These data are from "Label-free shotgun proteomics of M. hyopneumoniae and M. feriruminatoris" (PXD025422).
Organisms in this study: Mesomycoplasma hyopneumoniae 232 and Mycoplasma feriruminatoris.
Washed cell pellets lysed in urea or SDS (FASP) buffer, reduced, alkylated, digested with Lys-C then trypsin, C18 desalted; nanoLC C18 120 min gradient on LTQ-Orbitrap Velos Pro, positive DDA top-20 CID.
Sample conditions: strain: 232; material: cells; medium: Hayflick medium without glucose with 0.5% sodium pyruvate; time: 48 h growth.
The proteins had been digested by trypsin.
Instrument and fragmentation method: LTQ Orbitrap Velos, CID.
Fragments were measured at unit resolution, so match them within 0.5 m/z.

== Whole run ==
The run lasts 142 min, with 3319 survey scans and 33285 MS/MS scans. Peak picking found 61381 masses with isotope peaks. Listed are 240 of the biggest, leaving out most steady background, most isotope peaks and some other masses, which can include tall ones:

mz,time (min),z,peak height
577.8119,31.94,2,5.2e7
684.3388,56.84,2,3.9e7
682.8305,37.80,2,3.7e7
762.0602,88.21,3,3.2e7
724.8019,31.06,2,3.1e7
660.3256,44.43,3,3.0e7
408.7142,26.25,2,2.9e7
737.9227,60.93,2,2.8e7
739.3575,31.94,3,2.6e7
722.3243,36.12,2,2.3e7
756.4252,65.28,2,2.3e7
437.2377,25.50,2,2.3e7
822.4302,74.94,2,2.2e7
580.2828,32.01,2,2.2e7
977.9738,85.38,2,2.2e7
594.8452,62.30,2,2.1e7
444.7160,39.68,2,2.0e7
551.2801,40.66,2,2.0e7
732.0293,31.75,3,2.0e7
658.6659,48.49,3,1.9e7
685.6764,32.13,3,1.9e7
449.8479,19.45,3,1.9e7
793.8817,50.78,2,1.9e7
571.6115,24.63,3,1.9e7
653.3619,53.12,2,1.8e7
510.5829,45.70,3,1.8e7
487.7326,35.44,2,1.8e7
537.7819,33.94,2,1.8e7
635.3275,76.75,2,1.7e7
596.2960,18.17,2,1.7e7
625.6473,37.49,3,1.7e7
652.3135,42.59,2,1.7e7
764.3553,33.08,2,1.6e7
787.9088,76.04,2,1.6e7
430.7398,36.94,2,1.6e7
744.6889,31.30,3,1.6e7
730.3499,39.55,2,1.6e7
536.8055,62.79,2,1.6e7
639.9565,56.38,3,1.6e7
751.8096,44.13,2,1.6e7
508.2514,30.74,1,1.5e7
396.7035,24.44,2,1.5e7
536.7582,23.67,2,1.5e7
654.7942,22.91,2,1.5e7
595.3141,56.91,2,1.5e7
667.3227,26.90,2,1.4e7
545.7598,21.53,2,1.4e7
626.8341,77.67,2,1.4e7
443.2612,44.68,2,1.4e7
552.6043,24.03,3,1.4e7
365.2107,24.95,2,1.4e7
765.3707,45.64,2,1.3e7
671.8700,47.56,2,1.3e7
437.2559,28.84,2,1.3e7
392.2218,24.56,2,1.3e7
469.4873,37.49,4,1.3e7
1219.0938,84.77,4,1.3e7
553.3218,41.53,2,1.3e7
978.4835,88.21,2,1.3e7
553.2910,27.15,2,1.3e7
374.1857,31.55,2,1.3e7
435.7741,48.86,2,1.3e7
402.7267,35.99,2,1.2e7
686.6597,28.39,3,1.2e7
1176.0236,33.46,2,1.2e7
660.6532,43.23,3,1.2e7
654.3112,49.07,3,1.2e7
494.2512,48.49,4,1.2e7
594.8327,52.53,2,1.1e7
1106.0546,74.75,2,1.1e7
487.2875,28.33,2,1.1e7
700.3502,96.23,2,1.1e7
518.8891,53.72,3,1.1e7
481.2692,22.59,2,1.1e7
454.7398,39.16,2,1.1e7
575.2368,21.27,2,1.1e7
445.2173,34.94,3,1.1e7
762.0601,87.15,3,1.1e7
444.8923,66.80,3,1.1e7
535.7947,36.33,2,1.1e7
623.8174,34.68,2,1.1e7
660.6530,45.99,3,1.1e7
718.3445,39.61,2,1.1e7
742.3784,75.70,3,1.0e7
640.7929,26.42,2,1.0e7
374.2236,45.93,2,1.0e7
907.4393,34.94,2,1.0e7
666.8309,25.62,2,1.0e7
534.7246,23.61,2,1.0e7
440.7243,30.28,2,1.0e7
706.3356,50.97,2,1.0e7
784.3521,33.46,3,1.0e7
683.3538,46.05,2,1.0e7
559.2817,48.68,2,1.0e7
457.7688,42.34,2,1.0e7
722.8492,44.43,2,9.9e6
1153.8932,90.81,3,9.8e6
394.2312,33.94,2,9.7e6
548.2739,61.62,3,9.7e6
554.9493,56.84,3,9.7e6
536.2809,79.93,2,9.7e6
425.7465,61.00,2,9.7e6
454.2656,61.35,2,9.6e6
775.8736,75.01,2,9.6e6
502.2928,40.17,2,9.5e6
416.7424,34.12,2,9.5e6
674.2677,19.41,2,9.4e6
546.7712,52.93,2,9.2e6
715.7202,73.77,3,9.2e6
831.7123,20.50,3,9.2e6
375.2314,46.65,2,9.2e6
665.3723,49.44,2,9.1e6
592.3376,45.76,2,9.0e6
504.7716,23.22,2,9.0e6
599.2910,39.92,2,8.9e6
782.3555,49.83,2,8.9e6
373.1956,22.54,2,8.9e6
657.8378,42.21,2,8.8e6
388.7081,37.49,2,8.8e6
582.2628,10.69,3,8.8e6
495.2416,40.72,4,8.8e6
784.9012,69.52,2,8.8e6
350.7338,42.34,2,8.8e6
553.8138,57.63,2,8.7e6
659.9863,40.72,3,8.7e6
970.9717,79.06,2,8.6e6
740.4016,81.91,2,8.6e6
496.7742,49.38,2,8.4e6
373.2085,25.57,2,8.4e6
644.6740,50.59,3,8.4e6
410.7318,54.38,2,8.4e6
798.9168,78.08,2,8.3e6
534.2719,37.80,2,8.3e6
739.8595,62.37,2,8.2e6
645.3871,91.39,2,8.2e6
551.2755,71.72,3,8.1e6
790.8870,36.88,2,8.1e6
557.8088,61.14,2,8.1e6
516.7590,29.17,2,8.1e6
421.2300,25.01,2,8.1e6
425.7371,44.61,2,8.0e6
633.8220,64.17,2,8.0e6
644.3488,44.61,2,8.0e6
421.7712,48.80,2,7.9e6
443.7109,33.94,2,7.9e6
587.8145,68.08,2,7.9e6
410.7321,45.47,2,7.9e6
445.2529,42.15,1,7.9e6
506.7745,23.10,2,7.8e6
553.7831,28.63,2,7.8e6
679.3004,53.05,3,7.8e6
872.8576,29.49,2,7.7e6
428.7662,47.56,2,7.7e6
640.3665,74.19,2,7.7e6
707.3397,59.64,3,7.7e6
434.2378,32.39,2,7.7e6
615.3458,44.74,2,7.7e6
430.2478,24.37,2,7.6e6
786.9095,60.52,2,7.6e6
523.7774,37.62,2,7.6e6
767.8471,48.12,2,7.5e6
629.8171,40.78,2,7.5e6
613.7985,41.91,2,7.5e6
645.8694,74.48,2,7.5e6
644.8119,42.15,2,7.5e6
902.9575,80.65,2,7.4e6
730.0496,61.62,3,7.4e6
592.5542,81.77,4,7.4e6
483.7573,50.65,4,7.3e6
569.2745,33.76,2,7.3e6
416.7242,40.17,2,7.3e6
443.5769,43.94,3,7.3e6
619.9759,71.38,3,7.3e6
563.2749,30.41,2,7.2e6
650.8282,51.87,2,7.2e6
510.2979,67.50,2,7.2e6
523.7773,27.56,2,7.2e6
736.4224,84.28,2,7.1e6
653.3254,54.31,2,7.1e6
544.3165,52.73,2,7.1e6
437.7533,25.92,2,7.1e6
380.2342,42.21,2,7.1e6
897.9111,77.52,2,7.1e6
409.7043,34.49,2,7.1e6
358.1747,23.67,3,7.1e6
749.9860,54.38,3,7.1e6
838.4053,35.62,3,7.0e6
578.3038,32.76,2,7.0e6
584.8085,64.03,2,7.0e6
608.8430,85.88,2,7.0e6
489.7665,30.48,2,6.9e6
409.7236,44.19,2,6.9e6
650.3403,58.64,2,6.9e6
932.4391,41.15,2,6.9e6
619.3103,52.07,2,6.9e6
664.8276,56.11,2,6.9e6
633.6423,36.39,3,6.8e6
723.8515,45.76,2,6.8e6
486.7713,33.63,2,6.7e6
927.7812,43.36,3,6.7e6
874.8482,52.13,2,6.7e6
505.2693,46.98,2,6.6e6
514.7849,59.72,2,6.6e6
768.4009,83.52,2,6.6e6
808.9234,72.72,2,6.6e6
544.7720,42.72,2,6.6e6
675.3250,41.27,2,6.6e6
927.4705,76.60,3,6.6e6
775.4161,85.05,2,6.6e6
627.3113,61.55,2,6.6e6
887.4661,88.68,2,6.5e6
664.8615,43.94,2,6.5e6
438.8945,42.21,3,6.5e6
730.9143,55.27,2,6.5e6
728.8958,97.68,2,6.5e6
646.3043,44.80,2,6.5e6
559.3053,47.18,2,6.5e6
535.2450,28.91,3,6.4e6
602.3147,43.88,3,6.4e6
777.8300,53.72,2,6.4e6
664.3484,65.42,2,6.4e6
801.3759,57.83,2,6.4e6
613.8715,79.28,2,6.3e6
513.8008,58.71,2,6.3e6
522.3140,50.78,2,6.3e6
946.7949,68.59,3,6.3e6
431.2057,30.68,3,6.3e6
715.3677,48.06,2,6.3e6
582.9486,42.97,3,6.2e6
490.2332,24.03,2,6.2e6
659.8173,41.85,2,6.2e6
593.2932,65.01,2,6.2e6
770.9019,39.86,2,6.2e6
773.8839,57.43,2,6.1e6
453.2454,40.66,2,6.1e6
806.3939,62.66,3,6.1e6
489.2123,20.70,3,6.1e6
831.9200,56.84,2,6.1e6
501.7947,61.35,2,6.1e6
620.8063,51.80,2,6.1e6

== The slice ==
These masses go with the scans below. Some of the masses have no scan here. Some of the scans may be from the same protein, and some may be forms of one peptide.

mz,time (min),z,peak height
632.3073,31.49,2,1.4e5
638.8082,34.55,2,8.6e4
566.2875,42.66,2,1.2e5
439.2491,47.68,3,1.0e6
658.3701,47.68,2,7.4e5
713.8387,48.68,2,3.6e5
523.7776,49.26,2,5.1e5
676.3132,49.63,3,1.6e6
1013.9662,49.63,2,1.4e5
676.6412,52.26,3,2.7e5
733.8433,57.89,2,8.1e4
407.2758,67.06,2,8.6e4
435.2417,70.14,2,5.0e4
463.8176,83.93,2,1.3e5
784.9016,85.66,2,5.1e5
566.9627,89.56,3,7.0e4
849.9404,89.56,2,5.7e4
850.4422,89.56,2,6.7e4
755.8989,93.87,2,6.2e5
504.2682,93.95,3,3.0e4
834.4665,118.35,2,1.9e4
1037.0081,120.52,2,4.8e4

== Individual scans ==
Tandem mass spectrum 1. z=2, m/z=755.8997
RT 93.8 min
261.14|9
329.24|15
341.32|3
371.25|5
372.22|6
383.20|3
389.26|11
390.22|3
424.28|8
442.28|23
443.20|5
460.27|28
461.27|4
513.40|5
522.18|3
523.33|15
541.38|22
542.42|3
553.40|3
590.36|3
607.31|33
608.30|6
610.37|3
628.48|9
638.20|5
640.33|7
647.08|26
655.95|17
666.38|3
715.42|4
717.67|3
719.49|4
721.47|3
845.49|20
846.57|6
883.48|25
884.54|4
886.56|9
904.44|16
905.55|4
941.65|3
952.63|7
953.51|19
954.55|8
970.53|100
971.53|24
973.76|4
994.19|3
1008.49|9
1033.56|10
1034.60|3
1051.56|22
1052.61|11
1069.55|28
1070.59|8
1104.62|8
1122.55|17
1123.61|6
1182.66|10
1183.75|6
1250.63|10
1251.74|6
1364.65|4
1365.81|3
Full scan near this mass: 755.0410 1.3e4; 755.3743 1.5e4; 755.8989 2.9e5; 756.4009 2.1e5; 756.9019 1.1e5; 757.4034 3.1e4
Assigned peaks: 261.14 -> y2, 329.24 -> b3, 371.25 -> y3-H2O, 372.22 -> y3-NH3, 389.26 -> y3, 390.22 -> y3 13C, 424.28 -> b4-H2O, 460.27 -> y4, 461.27 -> y4 13C, 513.40 -> a5, 523.33 -> b5-H2O, 541.38 -> b5, 542.42 -> b5 13C, 590.36 -> y5-NH3, 607.31 -> y5, 608.30 -> y5 13C, 610.37 -> b6-H2O, 628.48 -> b6, 647.08 -> y11-H2O^2, 655.95 -> y11^2, 883.48 -> y7, 884.54 -> y7 13C, 886.56 -> b8-H2O, 904.44 -> b8, 905.55 -> b8 13C, 953.51 -> y8-NH3, 954.55 -> y8-NH3 13C, 970.53 -> y8, 971.53 -> y8 13C, 1033.56 -> b9-H2O, 1051.56 -> b9, 1052.61 -> b9 13C, 1069.55 -> y9, 1070.59 -> y9 13C, 1104.62 -> b10-H2O, 1122.55 -> b10, 1123.61 -> b10 13C, 1182.66 -> y10, 1183.75 -> y10 13C, 1250.63 -> b11, 1251.74 -> b11 13C, 1364.65 -> b12, 1365.81 -> b12 13C
Match: SIQLVSEFFAQNK
Estimated confidence: confident, 99%
Alternatives: none

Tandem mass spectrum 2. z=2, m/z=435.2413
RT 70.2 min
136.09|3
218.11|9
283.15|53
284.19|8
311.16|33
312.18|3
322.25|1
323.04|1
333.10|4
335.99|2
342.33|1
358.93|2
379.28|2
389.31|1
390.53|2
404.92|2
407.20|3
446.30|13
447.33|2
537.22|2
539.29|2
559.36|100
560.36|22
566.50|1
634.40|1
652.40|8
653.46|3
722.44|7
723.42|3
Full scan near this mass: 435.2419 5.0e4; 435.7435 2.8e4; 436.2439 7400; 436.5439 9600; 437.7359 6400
Assigned peaks: 136.09 -> immonium Y, 218.11 -> y2, 283.15 -> a2, 311.16 -> b2, 333.10 -> y3, 407.20 -> b3-NH3, 446.30 -> y4, 447.33 -> y4 13C, 537.22 -> b4, 559.36 -> y5, 560.36 -> y5 13C, 652.40 -> b5, 653.46 -> b5 13C, 722.44 -> y6, 723.42 -> b6
Match: FYLLDAK
Estimated confidence: confident, 99%
Alternatives: none

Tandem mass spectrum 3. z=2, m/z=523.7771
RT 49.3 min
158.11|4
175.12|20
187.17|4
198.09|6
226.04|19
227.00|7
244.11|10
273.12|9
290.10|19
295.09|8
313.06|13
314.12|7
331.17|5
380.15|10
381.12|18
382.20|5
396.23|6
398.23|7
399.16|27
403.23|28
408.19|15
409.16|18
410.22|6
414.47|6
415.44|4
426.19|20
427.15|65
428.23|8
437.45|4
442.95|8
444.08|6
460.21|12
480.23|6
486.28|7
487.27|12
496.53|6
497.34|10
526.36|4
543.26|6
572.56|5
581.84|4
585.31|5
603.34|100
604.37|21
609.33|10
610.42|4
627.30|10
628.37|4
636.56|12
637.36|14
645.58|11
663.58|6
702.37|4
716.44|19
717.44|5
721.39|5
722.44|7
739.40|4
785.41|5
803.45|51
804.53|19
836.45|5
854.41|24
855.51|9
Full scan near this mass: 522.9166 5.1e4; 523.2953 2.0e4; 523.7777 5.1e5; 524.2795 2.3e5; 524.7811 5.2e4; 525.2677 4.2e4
Assigned peaks: 158.11 -> y1-NH3, 175.12 -> y1, 226.04 -> b2-H2O, 244.11 -> b2, 273.12 -> y2-NH3, 290.10 -> y2, 313.06 -> b3-H2O, 331.17 -> b3, 403.23 -> y3, 426.19 -> b4-H2O, 427.15 -> b4-NH3, 428.23 -> b4-NH3 13C, 486.28 -> y4-H2O, 487.27 -> y4-NH3, 543.26 -> b5, 585.31 -> y5-H2O, 603.34 -> y5, 604.37 -> y5 13C, 627.30 -> b6-NH3, 628.37 -> b6-NH3 13C, 716.44 -> y6, 717.44 -> y6 13C, 739.40 -> b7-H2O, 785.41 -> y7-H2O, 803.45 -> y7, 804.53 -> y7 13C, 854.41 -> b8-H2O, 855.51 -> b8-H2O 13C
Match: QDSLVTIDR
Estimated confidence: confident, 99%
Alternatives: none

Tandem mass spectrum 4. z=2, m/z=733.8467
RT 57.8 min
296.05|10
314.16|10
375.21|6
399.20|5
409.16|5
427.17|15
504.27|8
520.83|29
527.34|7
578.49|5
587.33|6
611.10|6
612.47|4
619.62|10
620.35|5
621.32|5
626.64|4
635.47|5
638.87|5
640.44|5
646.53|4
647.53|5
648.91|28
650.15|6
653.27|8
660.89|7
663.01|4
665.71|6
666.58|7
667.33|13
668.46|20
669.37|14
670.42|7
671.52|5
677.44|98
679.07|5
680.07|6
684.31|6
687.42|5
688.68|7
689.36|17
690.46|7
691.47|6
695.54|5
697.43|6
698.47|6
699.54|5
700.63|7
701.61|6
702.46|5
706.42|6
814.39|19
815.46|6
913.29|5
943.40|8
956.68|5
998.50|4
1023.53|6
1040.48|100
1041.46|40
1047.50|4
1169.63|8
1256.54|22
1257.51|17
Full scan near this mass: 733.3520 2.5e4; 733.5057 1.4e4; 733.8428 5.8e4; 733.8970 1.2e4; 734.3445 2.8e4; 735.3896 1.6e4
Assigned peaks: 375.21 -> y3, 399.20 -> a4, 409.16 -> b4-H2O, 427.17 -> b4, 504.27 -> y4, 520.83 -> y8^2, 653.27 -> b6, 667.33 -> y5, 668.46 -> y11-H2O^2, 677.44 -> y11^2, 814.39 -> y6, 815.46 -> y6 13C, 943.40 -> y7, 1023.53 -> y8-NH3, 1040.48 -> y8, 1041.46 -> y8 13C, 1169.63 -> y9, 1256.54 -> y10, 1257.51 -> y10 13C
Match: LPSEPEFYENNK
Estimated confidence: confident, 99%
Alternatives: none

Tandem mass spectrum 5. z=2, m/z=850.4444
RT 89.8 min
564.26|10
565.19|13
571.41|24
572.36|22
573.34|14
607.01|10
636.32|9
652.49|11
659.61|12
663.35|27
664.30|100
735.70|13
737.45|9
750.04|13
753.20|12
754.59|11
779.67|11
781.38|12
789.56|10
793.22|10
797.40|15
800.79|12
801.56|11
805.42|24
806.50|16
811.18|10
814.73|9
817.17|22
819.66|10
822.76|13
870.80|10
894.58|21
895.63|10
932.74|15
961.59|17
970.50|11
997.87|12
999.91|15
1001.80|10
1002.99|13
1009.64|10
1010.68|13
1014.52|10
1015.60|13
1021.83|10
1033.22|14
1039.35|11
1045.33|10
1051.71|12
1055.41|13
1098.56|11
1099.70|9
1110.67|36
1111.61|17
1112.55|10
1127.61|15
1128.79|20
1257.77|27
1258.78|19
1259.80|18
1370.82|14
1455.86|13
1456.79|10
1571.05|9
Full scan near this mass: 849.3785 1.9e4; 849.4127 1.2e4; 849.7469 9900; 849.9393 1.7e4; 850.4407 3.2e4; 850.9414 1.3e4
Assigned peaks: 571.41 -> b5-H2O, 652.49 -> y5, 781.38 -> y6, 805.42 -> b7, 894.58 -> y7, 895.63 -> y7 13C, 1009.64 -> y8, 1110.67 -> y9, 1111.61 -> y9 13C, 1257.77 -> y10, 1258.78 -> y10 13C, 1370.82 -> y11, 1455.86 -> b12, 1456.79 -> b12 13C
Match: KAEIFTDIEFFNPK as its M+1 isotope
Estimated confidence: confident, 99%
Alternatives: none

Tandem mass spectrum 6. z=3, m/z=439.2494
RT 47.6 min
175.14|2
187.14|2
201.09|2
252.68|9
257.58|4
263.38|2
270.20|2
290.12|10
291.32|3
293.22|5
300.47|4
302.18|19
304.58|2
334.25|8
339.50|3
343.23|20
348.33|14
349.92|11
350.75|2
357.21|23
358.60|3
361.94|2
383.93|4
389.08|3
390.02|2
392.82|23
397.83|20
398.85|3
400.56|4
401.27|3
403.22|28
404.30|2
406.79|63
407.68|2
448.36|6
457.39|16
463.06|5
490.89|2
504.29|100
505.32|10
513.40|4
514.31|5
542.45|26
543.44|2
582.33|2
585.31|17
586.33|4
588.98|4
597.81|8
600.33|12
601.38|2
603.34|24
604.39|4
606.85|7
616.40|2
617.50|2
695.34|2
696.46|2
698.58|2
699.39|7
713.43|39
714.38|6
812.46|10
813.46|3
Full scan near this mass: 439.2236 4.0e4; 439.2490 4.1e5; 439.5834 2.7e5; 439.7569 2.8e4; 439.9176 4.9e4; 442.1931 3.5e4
Relative to scan 3, this peptide measures about 269.19 Da heavier. Recurring here: scan 3's y1, y2, y3 and y5. Moved by the same mass: scan 3's b2 to 513.40 (b4 here), b3 to 600.33 (b5 here), b5 to 812.46 (b7 here).
Assigned peaks: 175.14 -> y1, 252.68 -> y4^2, 270.20 -> b2, 290.12 -> y2, 302.18 -> y5^2, 348.33 -> b6-H2O^2, 349.92 -> y6-H2O^2, 357.21 -> b6^2, 397.83 -> b7-H2O^2, 403.22 -> y3, 404.30 -> y3 13C, 406.79 -> b7^2, 457.39 -> b8^2, 504.29 -> y4, 505.32 -> y4 13C, 513.40 -> b4, 582.33 -> b5-H2O, 585.31 -> y5-H2O, 600.33 -> b5, 601.38 -> b5 13C, 603.34 -> y5, 604.39 -> y5 13C, 713.43 -> b6, 714.38 -> b6 13C, 812.46 -> b7, 813.46 -> b7 13C
Match: LRQDSLVTIDR
Estimated confidence: confident, 99%
Alternatives: none

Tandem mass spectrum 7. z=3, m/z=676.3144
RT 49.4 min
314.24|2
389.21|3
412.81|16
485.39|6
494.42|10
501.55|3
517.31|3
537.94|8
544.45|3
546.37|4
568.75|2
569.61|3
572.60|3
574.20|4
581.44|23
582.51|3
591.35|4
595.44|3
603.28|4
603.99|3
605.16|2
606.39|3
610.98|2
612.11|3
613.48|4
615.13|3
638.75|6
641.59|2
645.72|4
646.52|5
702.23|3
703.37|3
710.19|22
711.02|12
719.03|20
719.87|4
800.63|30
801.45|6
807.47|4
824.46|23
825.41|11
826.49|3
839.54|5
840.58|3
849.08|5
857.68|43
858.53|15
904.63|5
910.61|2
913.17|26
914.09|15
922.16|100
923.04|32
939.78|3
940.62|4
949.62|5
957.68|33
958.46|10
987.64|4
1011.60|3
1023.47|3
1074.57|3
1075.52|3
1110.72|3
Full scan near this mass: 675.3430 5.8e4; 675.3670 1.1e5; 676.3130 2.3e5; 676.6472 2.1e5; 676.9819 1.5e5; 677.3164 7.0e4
Assigned peaks: 314.24 -> b3, 412.81 -> y7^2, 494.42 -> y8^2, 537.94 -> y9^2, 581.44 -> y10^2, 591.35 -> b5, 613.48 -> y5, 719.03 -> y12^2, 800.63 -> y13^2, 824.46 -> y7, 825.41 -> y7 13C, 857.68 -> y14^2, 913.17 -> y15-H2O^2, 922.16 -> y15^2, 957.68 -> y16^2, 987.64 -> y8, 1074.57 -> y9, 1075.52 -> y9 13C
Match: LAENYQFSSYPNQHNSK
Estimated confidence: confident, 99%
Alternatives: none

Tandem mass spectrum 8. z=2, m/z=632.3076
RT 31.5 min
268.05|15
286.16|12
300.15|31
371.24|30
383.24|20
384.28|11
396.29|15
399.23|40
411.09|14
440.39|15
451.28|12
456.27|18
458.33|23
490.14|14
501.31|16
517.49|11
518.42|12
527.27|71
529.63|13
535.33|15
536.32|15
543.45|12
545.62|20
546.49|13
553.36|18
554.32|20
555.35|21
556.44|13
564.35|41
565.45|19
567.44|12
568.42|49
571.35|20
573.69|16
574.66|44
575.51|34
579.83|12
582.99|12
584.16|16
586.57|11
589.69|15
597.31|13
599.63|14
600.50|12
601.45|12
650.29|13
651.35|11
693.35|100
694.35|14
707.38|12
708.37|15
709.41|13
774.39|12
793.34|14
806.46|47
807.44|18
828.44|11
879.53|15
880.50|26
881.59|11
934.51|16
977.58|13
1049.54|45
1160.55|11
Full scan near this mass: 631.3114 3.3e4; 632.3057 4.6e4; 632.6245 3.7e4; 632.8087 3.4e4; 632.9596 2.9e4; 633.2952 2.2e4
Assigned peaks: 458.33 -> b4, 553.36 -> b5-H2O, 554.32 -> b5-NH3, 564.35 -> y5, 565.45 -> y5 13C, 571.35 -> b5, 693.35 -> y6, 694.35 -> y6 13C, 806.46 -> y7, 807.44 -> y7 13C, 934.51 -> y8, 1049.54 -> y9
Match: LTDQIESNTDK
Estimated confidence: confident, 99%
Alternatives: none

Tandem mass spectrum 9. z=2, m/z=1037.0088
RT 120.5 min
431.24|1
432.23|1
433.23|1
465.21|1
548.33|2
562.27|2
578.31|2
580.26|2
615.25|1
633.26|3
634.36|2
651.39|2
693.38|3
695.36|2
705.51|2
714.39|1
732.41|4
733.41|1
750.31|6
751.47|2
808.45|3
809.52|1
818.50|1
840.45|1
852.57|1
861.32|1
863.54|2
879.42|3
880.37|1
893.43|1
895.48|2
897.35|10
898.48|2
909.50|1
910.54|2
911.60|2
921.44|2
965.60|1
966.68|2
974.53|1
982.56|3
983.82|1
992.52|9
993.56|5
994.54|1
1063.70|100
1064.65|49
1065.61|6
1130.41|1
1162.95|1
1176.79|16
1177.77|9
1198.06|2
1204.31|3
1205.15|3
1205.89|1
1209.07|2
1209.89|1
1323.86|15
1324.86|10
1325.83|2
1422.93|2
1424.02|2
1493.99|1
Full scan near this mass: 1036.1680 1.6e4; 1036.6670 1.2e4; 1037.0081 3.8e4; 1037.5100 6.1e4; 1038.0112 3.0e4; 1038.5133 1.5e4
Assigned peaks: 580.26 -> b5, 633.26 -> b6-H2O, 732.41 -> b7-H2O, 733.41 -> b7-H2O 13C, 750.31 -> b7, 751.47 -> b7 13C, 879.42 -> b8-H2O, 880.37 -> b8-H2O 13C, 897.35 -> b8, 898.48 -> b8 13C, 966.68 -> y9, 982.56 -> a9, 992.52 -> b9-H2O, 1063.70 -> y10, 1064.65 -> y10 13C, 1176.79 -> y11, 1177.77 -> y11 13C, 1323.86 -> y12, 1324.86 -> y12 13C, 1422.93 -> y13, 1424.02 -> y13 13C
Match: SDDFDAVFIPGGFAAQLFR
Estimated confidence: confident, 99%
Alternatives: none

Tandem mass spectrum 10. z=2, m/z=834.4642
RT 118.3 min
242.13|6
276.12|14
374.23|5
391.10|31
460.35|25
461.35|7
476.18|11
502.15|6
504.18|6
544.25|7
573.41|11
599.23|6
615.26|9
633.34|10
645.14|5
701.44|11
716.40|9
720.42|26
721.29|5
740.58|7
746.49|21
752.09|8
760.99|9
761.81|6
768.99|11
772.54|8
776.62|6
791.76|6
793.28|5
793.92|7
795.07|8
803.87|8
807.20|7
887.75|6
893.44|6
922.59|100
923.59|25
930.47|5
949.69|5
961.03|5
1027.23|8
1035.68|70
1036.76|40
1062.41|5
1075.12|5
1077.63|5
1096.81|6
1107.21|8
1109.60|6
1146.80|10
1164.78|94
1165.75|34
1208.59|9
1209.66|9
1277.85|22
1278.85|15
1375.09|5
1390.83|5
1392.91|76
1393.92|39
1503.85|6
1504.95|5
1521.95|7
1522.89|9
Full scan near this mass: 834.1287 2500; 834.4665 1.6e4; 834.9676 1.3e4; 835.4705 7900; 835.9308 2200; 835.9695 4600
Assigned peaks: 242.13 -> y2-H2O, 276.12 -> b2, 374.23 -> b3-NH3, 391.10 -> b3, 460.35 -> y4, 461.35 -> y4 13C, 476.18 -> a4, 504.18 -> b4, 573.41 -> y5, 615.26 -> b5-H2O, 633.34 -> b5, 720.42 -> y6, 721.29 -> y6 13C, 746.49 -> b6, 752.09 -> y13-H2O^2, 760.99 -> y13^2, 922.59 -> y8, 923.59 -> y8 13C, 930.47 -> b8-H2O, 1035.68 -> y9, 1036.76 -> y9 13C, 1077.63 -> b9-H2O, 1146.80 -> y10-H2O, 1164.78 -> y10, 1165.75 -> y10 13C, 1208.59 -> b10, 1277.85 -> y11, 1278.85 -> y11 13C, 1390.83 -> b12-H2O, 1392.91 -> y12, 1393.92 -> y12 13C, 1521.95 -> b13
Match: FQDIELTTFISLIK
Estimated confidence: confident, 99%
Alternatives: none

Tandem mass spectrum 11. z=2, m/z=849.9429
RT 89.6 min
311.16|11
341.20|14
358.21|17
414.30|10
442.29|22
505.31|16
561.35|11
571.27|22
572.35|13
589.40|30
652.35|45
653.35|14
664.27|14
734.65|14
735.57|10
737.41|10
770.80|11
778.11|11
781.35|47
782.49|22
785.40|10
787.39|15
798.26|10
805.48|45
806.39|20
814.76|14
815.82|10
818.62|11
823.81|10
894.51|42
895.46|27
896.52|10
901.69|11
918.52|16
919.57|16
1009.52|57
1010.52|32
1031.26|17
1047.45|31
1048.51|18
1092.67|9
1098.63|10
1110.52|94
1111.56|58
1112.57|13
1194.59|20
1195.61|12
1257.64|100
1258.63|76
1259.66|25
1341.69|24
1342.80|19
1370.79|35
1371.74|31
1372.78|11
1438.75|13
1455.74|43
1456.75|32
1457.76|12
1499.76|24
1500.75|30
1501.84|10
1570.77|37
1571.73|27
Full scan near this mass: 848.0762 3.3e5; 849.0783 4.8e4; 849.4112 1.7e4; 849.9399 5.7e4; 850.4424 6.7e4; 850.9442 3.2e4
Assigned peaks: 311.16 -> b3-H2O, 341.20 -> y3-NH3, 358.21 -> y3, 414.30 -> a4, 442.29 -> b4, 505.31 -> y4, 561.35 -> a5, 571.27 -> b5-H2O, 589.40 -> b5, 652.35 -> y5, 653.35 -> y5 13C, 781.35 -> y6, 782.49 -> y6 13C, 787.39 -> b7-H2O, 805.48 -> b7, 806.39 -> b7 13C, 894.51 -> y7, 895.46 -> y7 13C, 918.52 -> b8, 1009.52 -> y8, 1010.52 -> y8 13C, 1047.45 -> b9, 1048.51 -> b9 13C, 1110.52 -> y9, 1111.56 -> y9 13C, 1194.59 -> b10, 1195.61 -> b10 13C, 1257.64 -> y10, 1258.63 -> y10 13C, 1341.69 -> b11, 1342.80 -> b11 13C, 1370.79 -> y11, 1371.74 -> y11 13C, 1438.75 -> b12-NH3, 1455.74 -> b12, 1456.75 -> b12 13C, 1499.76 -> y12, 1570.77 -> y13, 1571.73 -> y13 13C
Match: KAEIFTDIEFFNPK
Estimated confidence: confident, 99%
Alternatives: none

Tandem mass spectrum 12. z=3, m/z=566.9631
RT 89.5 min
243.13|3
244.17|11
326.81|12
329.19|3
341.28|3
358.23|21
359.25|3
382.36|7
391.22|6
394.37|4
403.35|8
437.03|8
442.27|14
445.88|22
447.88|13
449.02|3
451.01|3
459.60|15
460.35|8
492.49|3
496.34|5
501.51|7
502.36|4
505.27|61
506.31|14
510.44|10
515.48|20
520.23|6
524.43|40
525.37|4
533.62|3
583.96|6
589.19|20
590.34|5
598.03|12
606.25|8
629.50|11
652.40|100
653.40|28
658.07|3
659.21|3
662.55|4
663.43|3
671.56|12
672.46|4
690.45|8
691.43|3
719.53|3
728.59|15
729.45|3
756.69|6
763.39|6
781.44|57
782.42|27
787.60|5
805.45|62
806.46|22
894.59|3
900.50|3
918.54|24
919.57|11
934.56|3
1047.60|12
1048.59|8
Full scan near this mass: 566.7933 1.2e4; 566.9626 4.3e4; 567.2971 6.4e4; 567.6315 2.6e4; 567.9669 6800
Same neutral mass as scan 11, at another charge and at about the same time. Shared peaks include that scan's b7, b8, b9, y3, y4, y5, y6 and y7.
Assigned peaks: 244.17 -> y2, 326.81 -> y5^2, 329.19 -> b3, 358.23 -> y3, 359.25 -> y3 13C, 391.22 -> y6^2, 403.35 -> b7^2, 442.27 -> b4, 447.88 -> y7^2, 459.60 -> b8^2, 505.27 -> y4, 506.31 -> y4 13C, 515.48 -> b9-H2O^2, 524.43 -> b9^2, 598.03 -> b10^2, 629.50 -> y10^2, 652.40 -> y5, 653.40 -> y5 13C, 671.56 -> b11^2, 690.45 -> b6, 691.43 -> b6 13C, 728.59 -> b12^2, 763.39 -> y6-H2O, 781.44 -> y6, 782.42 -> y6 13C, 805.45 -> b7, 806.46 -> b7 13C, 894.59 -> y7, 900.50 -> b8-H2O, 918.54 -> b8, 919.57 -> b8 13C, 1047.60 -> b9, 1048.59 -> b9 13C
Match: KAEIFTDIEFFNPK
Estimated confidence: confident, 99%
Alternatives: none

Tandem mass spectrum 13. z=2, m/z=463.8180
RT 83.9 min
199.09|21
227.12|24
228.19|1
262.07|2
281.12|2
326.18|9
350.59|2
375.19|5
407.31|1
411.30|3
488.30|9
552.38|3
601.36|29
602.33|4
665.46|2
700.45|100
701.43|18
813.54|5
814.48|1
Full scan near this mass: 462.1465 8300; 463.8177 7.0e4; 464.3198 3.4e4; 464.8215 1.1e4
Assigned peaks: 199.09 -> a2, 227.12 -> b2, 262.07 -> y2, 326.18 -> b3, 350.59 -> y6^2, 375.19 -> y3, 411.30 -> a4, 488.30 -> y4, 552.38 -> b5, 601.36 -> y5, 602.33 -> y5 13C, 665.46 -> b6, 700.45 -> y6, 701.43 -> y6 13C, 813.54 -> y7, 814.48 -> y7 13C
Match: LLVILLDK
Estimated confidence: confident, 99%
Alternatives: none

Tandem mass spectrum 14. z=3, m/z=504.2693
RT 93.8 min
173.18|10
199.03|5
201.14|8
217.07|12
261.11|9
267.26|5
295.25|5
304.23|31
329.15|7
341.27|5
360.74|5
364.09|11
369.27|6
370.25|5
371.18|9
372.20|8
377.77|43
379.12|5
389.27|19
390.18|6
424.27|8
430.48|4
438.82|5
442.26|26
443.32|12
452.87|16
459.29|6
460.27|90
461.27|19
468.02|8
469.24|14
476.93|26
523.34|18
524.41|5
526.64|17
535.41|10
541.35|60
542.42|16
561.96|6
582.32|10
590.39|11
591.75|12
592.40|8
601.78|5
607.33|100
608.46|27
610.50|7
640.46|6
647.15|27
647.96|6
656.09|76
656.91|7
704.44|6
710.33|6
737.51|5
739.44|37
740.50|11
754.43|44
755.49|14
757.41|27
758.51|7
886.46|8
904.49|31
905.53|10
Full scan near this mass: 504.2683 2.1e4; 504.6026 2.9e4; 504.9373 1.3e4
Same neutral mass as scan 1, in a different charge state and at about the same time. Recurring here: that scan's b3, b5, b8, y2, y3, y4, y5 and y11^2.
Assigned peaks: 173.18 -> a2, 201.14 -> b2, 261.11 -> y2, 304.23 -> y5^2, 329.15 -> b3, 371.18 -> y3-H2O, 377.77 -> y6^2, 389.27 -> y3, 390.18 -> y3 13C, 424.27 -> b4-H2O, 452.87 -> b8^2, 460.27 -> y4, 461.27 -> y4 13C, 476.93 -> y8-H2O^2, 523.34 -> b5-H2O, 535.41 -> y9^2, 541.35 -> b5, 542.42 -> b5 13C, 561.96 -> b10^2, 590.39 -> y5-NH3, 591.75 -> y10^2, 607.33 -> y5, 608.46 -> y5 13C, 656.09 -> y11^2, 739.44 -> b7-H2O, 740.50 -> b7-H2O 13C, 754.43 -> y6, 755.49 -> y6 13C, 757.41 -> b7, 758.51 -> b7 13C, 886.46 -> b8-H2O, 904.49 -> b8, 905.53 -> b8 13C
Match: SIQLVSEFFAQNK
Estimated confidence: confident, 99%
Alternatives: none

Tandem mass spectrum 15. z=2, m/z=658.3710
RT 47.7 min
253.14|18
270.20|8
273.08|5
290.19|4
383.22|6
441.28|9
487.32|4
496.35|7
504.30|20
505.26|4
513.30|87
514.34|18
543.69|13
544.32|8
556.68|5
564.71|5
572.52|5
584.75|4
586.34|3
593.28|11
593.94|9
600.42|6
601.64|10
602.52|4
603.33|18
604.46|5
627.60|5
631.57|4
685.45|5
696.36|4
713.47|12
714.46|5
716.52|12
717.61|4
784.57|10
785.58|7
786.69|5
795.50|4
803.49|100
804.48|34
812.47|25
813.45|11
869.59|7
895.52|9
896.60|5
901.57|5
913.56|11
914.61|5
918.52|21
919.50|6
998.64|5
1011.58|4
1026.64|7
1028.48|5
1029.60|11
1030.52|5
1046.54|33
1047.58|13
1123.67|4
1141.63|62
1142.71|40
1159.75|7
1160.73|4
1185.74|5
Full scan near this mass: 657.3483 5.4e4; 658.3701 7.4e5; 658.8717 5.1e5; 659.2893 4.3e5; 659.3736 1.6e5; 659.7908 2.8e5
Same neutral mass as scan 6, at another charge and at about the same time. Recurring here: that scan's b2, b4, b5, b6, b7, y2, y4 and y5.
Assigned peaks: 253.14 -> b2-NH3, 270.20 -> b2, 273.08 -> y2-NH3, 290.19 -> y2, 487.32 -> y4-NH3, 496.35 -> b4-NH3, 504.30 -> y4, 505.26 -> y4 13C, 513.30 -> b4, 514.34 -> b4 13C, 586.34 -> y5-NH3, 600.42 -> b5, 603.33 -> y5, 604.46 -> y5 13C, 685.45 -> a6, 696.36 -> b6-NH3, 713.47 -> b6, 714.46 -> b6 13C, 716.52 -> y6, 717.61 -> y6 13C, 795.50 -> b7-NH3, 803.49 -> y7, 804.48 -> y7 13C, 812.47 -> b7, 813.45 -> b7 13C, 895.52 -> b8-H2O, 901.57 -> y8-NH3, 913.56 -> b8, 914.61 -> b8 13C, 918.52 -> y8, 919.50 -> y8 13C, 998.64 -> a9, 1026.64 -> b9, 1028.48 -> y9-H2O, 1029.60 -> y9-NH3, 1030.52 -> y9-NH3 13C, 1046.54 -> y9, 1047.58 -> y9 13C, 1123.67 -> b10-H2O, 1141.63 -> b10, 1142.71 -> b10 13C
Match: LRQDSLVTIDR
Estimated confidence: confident, 99%
Alternatives: none

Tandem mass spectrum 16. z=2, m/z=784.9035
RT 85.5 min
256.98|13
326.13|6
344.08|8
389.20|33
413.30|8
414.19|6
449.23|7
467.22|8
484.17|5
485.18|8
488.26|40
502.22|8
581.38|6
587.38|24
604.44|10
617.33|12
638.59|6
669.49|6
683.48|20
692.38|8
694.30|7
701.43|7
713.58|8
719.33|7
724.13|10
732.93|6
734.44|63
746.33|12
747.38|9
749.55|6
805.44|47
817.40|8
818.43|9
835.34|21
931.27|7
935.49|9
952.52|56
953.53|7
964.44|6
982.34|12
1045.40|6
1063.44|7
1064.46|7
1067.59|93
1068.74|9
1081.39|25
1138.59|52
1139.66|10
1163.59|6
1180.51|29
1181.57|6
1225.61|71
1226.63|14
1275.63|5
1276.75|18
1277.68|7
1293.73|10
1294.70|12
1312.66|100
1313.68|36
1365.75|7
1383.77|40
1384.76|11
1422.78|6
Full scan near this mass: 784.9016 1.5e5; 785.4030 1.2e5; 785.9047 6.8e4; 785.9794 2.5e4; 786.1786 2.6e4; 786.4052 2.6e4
Assigned peaks: 256.98 -> b3, 326.13 -> b4-H2O, 344.08 -> b4, 389.20 -> y3, 484.17 -> b6-H2O, 485.18 -> b6-NH3, 488.26 -> y4, 502.22 -> b6, 587.38 -> y5, 604.44 -> y11-H2O^2, 617.33 -> b7, 683.48 -> y13-H2O^2, 692.38 -> y13^2, 734.44 -> y6, 746.33 -> b8-H2O, 805.44 -> y7, 817.40 -> b9-H2O, 835.34 -> b9, 935.49 -> y8-NH3, 952.52 -> y8, 953.53 -> y8 13C, 964.44 -> b10-H2O, 982.34 -> b10, 1063.44 -> b11-H2O, 1067.59 -> y9, 1068.74 -> y9 13C, 1081.39 -> b11, 1138.59 -> y10, 1139.66 -> y10 13C, 1163.59 -> b12-NH3, 1180.51 -> b12, 1181.57 -> b12 13C, 1225.61 -> y11, 1226.63 -> y11 13C, 1275.63 -> b13-H2O, 1293.73 -> b13, 1294.70 -> y12-H2O, 1312.66 -> y12, 1313.68 -> y12 13C, 1365.75 -> y13-H2O, 1383.77 -> y13, 1384.76 -> y13 13C, 1422.78 -> b14
Match: NAASSADFAFVVIEK
Estimated confidence: confident, 99%
Alternatives: none

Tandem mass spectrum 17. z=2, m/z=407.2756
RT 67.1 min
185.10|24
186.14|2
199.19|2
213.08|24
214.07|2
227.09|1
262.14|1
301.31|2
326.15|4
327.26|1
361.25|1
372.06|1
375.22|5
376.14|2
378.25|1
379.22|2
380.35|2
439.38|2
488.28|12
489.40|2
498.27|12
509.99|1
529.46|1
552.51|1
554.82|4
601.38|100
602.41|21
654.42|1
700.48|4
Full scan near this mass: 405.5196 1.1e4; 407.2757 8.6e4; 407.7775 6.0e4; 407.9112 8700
Compared with scan 13, this peptide measures about 113.08 Da lighter. Recurring here: scan 13's y2, y3, y4, y5 and y6. Moved by the same mass: scan 13's b3 to 213.08 (b2 here).
Assigned peaks: 185.10 -> a2, 213.08 -> b2, 262.14 -> y2, 301.31 -> y5^2, 326.15 -> b3, 375.22 -> y3, 376.14 -> y3 13C, 488.28 -> y4, 489.40 -> y4 13C, 601.38 -> y5, 602.41 -> y5 13C, 700.48 -> y6
Match: LVILLDK
Estimated confidence: confident, 99%
Alternatives: none

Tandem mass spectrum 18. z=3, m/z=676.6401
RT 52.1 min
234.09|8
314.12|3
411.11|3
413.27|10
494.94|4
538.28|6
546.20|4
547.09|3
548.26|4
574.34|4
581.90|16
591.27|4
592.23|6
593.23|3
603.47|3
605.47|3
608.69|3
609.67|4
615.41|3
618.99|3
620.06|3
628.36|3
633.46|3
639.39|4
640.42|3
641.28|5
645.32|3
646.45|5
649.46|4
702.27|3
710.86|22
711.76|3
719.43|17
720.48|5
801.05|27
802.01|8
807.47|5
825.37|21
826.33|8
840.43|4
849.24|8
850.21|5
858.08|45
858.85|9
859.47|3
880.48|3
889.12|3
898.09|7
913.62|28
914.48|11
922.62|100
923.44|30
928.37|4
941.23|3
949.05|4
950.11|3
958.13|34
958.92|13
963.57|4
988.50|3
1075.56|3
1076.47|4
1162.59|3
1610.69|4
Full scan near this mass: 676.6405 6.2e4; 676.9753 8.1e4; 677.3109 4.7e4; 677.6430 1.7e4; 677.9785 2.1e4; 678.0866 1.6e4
Against scan 7, this peptide measures about 0.98 Da heavier. The peaks in common include scan 7's b5, y7^2, y9^2, y10^2, y13^2, y14^2, y15^2 and y16^2.
Assigned peaks: 234.09 -> y2, 314.12 -> b3, 411.11 -> b4-NH3, 413.27 -> y7^2, 494.94 -> y8^2, 538.28 -> y9^2, 581.90 -> y10^2, 591.27 -> b5, 702.27 -> b6-NH3, 719.43 -> y12^2 or b6, 801.05 -> y13^2, 807.47 -> y7-H2O, 825.37 -> y7, 826.33 -> y7 13C, 840.43 -> b14^2, 858.08 -> y14^2, 898.09 -> b15^2, 913.62 -> y15-H2O^2, 922.62 -> y15^2, 958.13 -> y16^2, 988.50 -> y8, 1075.56 -> y9, 1162.59 -> y10
Match: LAENYQFSSYPNQHN[Deamidated]SK
Estimated confidence: leaning, 75%
Alternatives: LAENYQFSSYPN[Deamidated]QHNSK [doubtful, 15%]; LAENYQFSSYPNQ[Deamidated]HNSK [doubtful, 5%]
The fragments leave the site open.

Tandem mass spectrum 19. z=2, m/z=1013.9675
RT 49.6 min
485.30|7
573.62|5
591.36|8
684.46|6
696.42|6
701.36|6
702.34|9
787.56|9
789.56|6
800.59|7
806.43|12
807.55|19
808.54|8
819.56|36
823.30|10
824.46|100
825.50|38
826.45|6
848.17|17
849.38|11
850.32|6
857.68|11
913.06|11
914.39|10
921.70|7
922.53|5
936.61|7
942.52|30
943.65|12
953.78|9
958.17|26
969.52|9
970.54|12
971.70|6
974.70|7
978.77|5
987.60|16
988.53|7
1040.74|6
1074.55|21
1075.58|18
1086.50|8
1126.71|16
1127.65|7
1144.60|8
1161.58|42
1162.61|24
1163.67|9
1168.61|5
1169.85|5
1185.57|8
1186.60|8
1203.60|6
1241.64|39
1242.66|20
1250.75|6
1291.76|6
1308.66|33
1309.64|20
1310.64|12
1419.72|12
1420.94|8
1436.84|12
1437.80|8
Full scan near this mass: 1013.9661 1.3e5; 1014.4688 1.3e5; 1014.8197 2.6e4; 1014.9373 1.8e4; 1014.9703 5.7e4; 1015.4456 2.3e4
The same neutral mass as scan 7, at another charge and at about the same time. Recurring here: scan 7's b5, y7, y8, y9, y13^2 and y14^2.
Assigned peaks: 485.30 -> y4, 591.36 -> b5, 701.36 -> b6-H2O, 702.34 -> b6-NH3, 800.59 -> y13^2, 806.43 -> y7-H2O, 824.46 -> y7, 825.50 -> y7 13C, 857.68 -> y14^2, 913.06 -> y15-H2O^2, 936.61 -> b8-NH3, 969.52 -> y8-H2O, 970.54 -> y8-NH3, 971.70 -> y8-NH3 13C, 987.60 -> y8, 988.53 -> y8 13C, 1074.55 -> y9, 1075.58 -> y9 13C, 1144.60 -> y10-NH3, 1161.58 -> y10, 1162.61 -> y10 13C, 1185.57 -> b10-H2O, 1203.60 -> b10, 1291.76 -> y11-NH3, 1308.66 -> y11, 1309.64 -> y11 13C, 1419.72 -> y12-NH3, 1436.84 -> y12, 1437.80 -> y12 13C
Match: LAENYQFSSYPNQHNSK
Estimated confidence: confident, 99%
Alternatives: none

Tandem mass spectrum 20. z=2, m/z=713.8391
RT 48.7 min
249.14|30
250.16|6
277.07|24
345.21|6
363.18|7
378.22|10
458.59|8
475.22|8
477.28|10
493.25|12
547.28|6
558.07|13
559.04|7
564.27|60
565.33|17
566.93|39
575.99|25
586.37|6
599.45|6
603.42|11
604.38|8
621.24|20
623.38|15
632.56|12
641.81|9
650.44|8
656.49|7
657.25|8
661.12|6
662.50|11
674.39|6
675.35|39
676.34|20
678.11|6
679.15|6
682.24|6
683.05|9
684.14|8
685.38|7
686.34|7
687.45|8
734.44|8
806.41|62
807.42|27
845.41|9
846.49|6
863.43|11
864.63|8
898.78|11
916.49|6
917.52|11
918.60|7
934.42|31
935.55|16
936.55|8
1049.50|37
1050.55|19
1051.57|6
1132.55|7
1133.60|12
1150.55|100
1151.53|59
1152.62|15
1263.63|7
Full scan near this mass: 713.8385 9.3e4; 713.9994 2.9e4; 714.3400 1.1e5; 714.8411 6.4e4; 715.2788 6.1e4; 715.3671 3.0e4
Relative to scan 8, the neutral mass is about 163.06 Da heavier. Recurring here: scan 8's y5, y7, y8 and y9. Shifted by that mass: scan 8's b4 to 621.24 (b5 here), b5 to 734.44 (b6 here).
Assigned peaks: 249.14 -> a2, 277.07 -> b2, 345.21 -> y3-H2O, 363.18 -> y3, 378.22 -> b3, 475.22 -> b4-H2O, 477.28 -> y4, 493.25 -> b4, 547.28 -> y5-NH3, 564.27 -> y5, 565.33 -> y5 13C, 566.93 -> y10-H2O^2, 575.99 -> y10^2, 603.42 -> b5-H2O, 621.24 -> b5, 623.38 -> y11-H2O^2, 632.56 -> y11^2, 734.44 -> b6, 806.41 -> y7, 807.42 -> y7 13C, 845.41 -> b7-H2O, 863.43 -> b7, 864.63 -> b7 13C, 916.49 -> y8-H2O, 917.52 -> y8-NH3, 918.60 -> y8-NH3 13C, 934.42 -> y8, 935.55 -> y8 13C, 1049.50 -> y9, 1050.55 -> y9 13C, 1132.55 -> y10-H2O, 1133.60 -> y10-NH3, 1150.55 -> y10, 1151.53 -> y10 13C
Match: YLTDQIESNTDK
Estimated confidence: confident, 99%
Alternatives: none

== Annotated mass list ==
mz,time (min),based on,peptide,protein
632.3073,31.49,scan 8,LTDQIESNTDK,mhp473
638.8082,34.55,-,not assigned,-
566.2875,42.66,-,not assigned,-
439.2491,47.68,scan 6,LRQDSLVTIDR,mhp127
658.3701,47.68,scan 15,LRQDSLVTIDR,mhp127
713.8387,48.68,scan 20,YLTDQIESNTDK,mhp473
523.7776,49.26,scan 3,QDSLVTIDR,mhp127
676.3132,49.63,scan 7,LAENYQFSSYPNQHNSK,mhp127
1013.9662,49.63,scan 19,LAENYQFSSYPNQHNSK,mhp127
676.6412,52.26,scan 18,LAENYQFSSYPNQHN[Deamidated]SK (site uncertain),mhp127
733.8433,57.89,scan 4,LPSEPEFYENNK,mhp473
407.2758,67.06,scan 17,LVILLDK,mhp127
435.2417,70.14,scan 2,FYLLDAK,mhp473
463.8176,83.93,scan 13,LLVILLDK,mhp127
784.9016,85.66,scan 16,NAASSADFAFVVIEK,mhp127
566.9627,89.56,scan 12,KAEIFTDIEFFNPK,mhp127
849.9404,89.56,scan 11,KAEIFTDIEFFNPK,mhp127
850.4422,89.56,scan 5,KAEIFTDIEFFNPK as its M+1 isotope,mhp127
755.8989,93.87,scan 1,SIQLVSEFFAQNK,mhp127
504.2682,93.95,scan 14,SIQLVSEFFAQNK,mhp127
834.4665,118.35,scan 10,FQDIELTTFISLIK,mhp127
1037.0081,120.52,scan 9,SDDFDAVFIPGGFAAQLFR,mhp127

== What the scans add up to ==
- Scans 1, 3, 5, 6, 7, 9, 10, 11, 12, 13, 14, 15, 16, 17, 18 and 19: 10 peptides of DJ-1/PfpI domain-containing protein (mhp127, Q601S4, Mesomycoplasma hyopneumoniae). These scans cover residues 4-39, 60-78, 83-95, 112-128, 131-141 and 148-162 of its 178 residues.
- Scans 2, 4, 8 and 20: 4 peptides of Nucleoside phosphorylase domain-containing protein (mhp473, Q600I2, Mesomycoplasma hyopneumoniae). These scans cover residues 104-110, 119-130 and 182-193 of its 218 residues.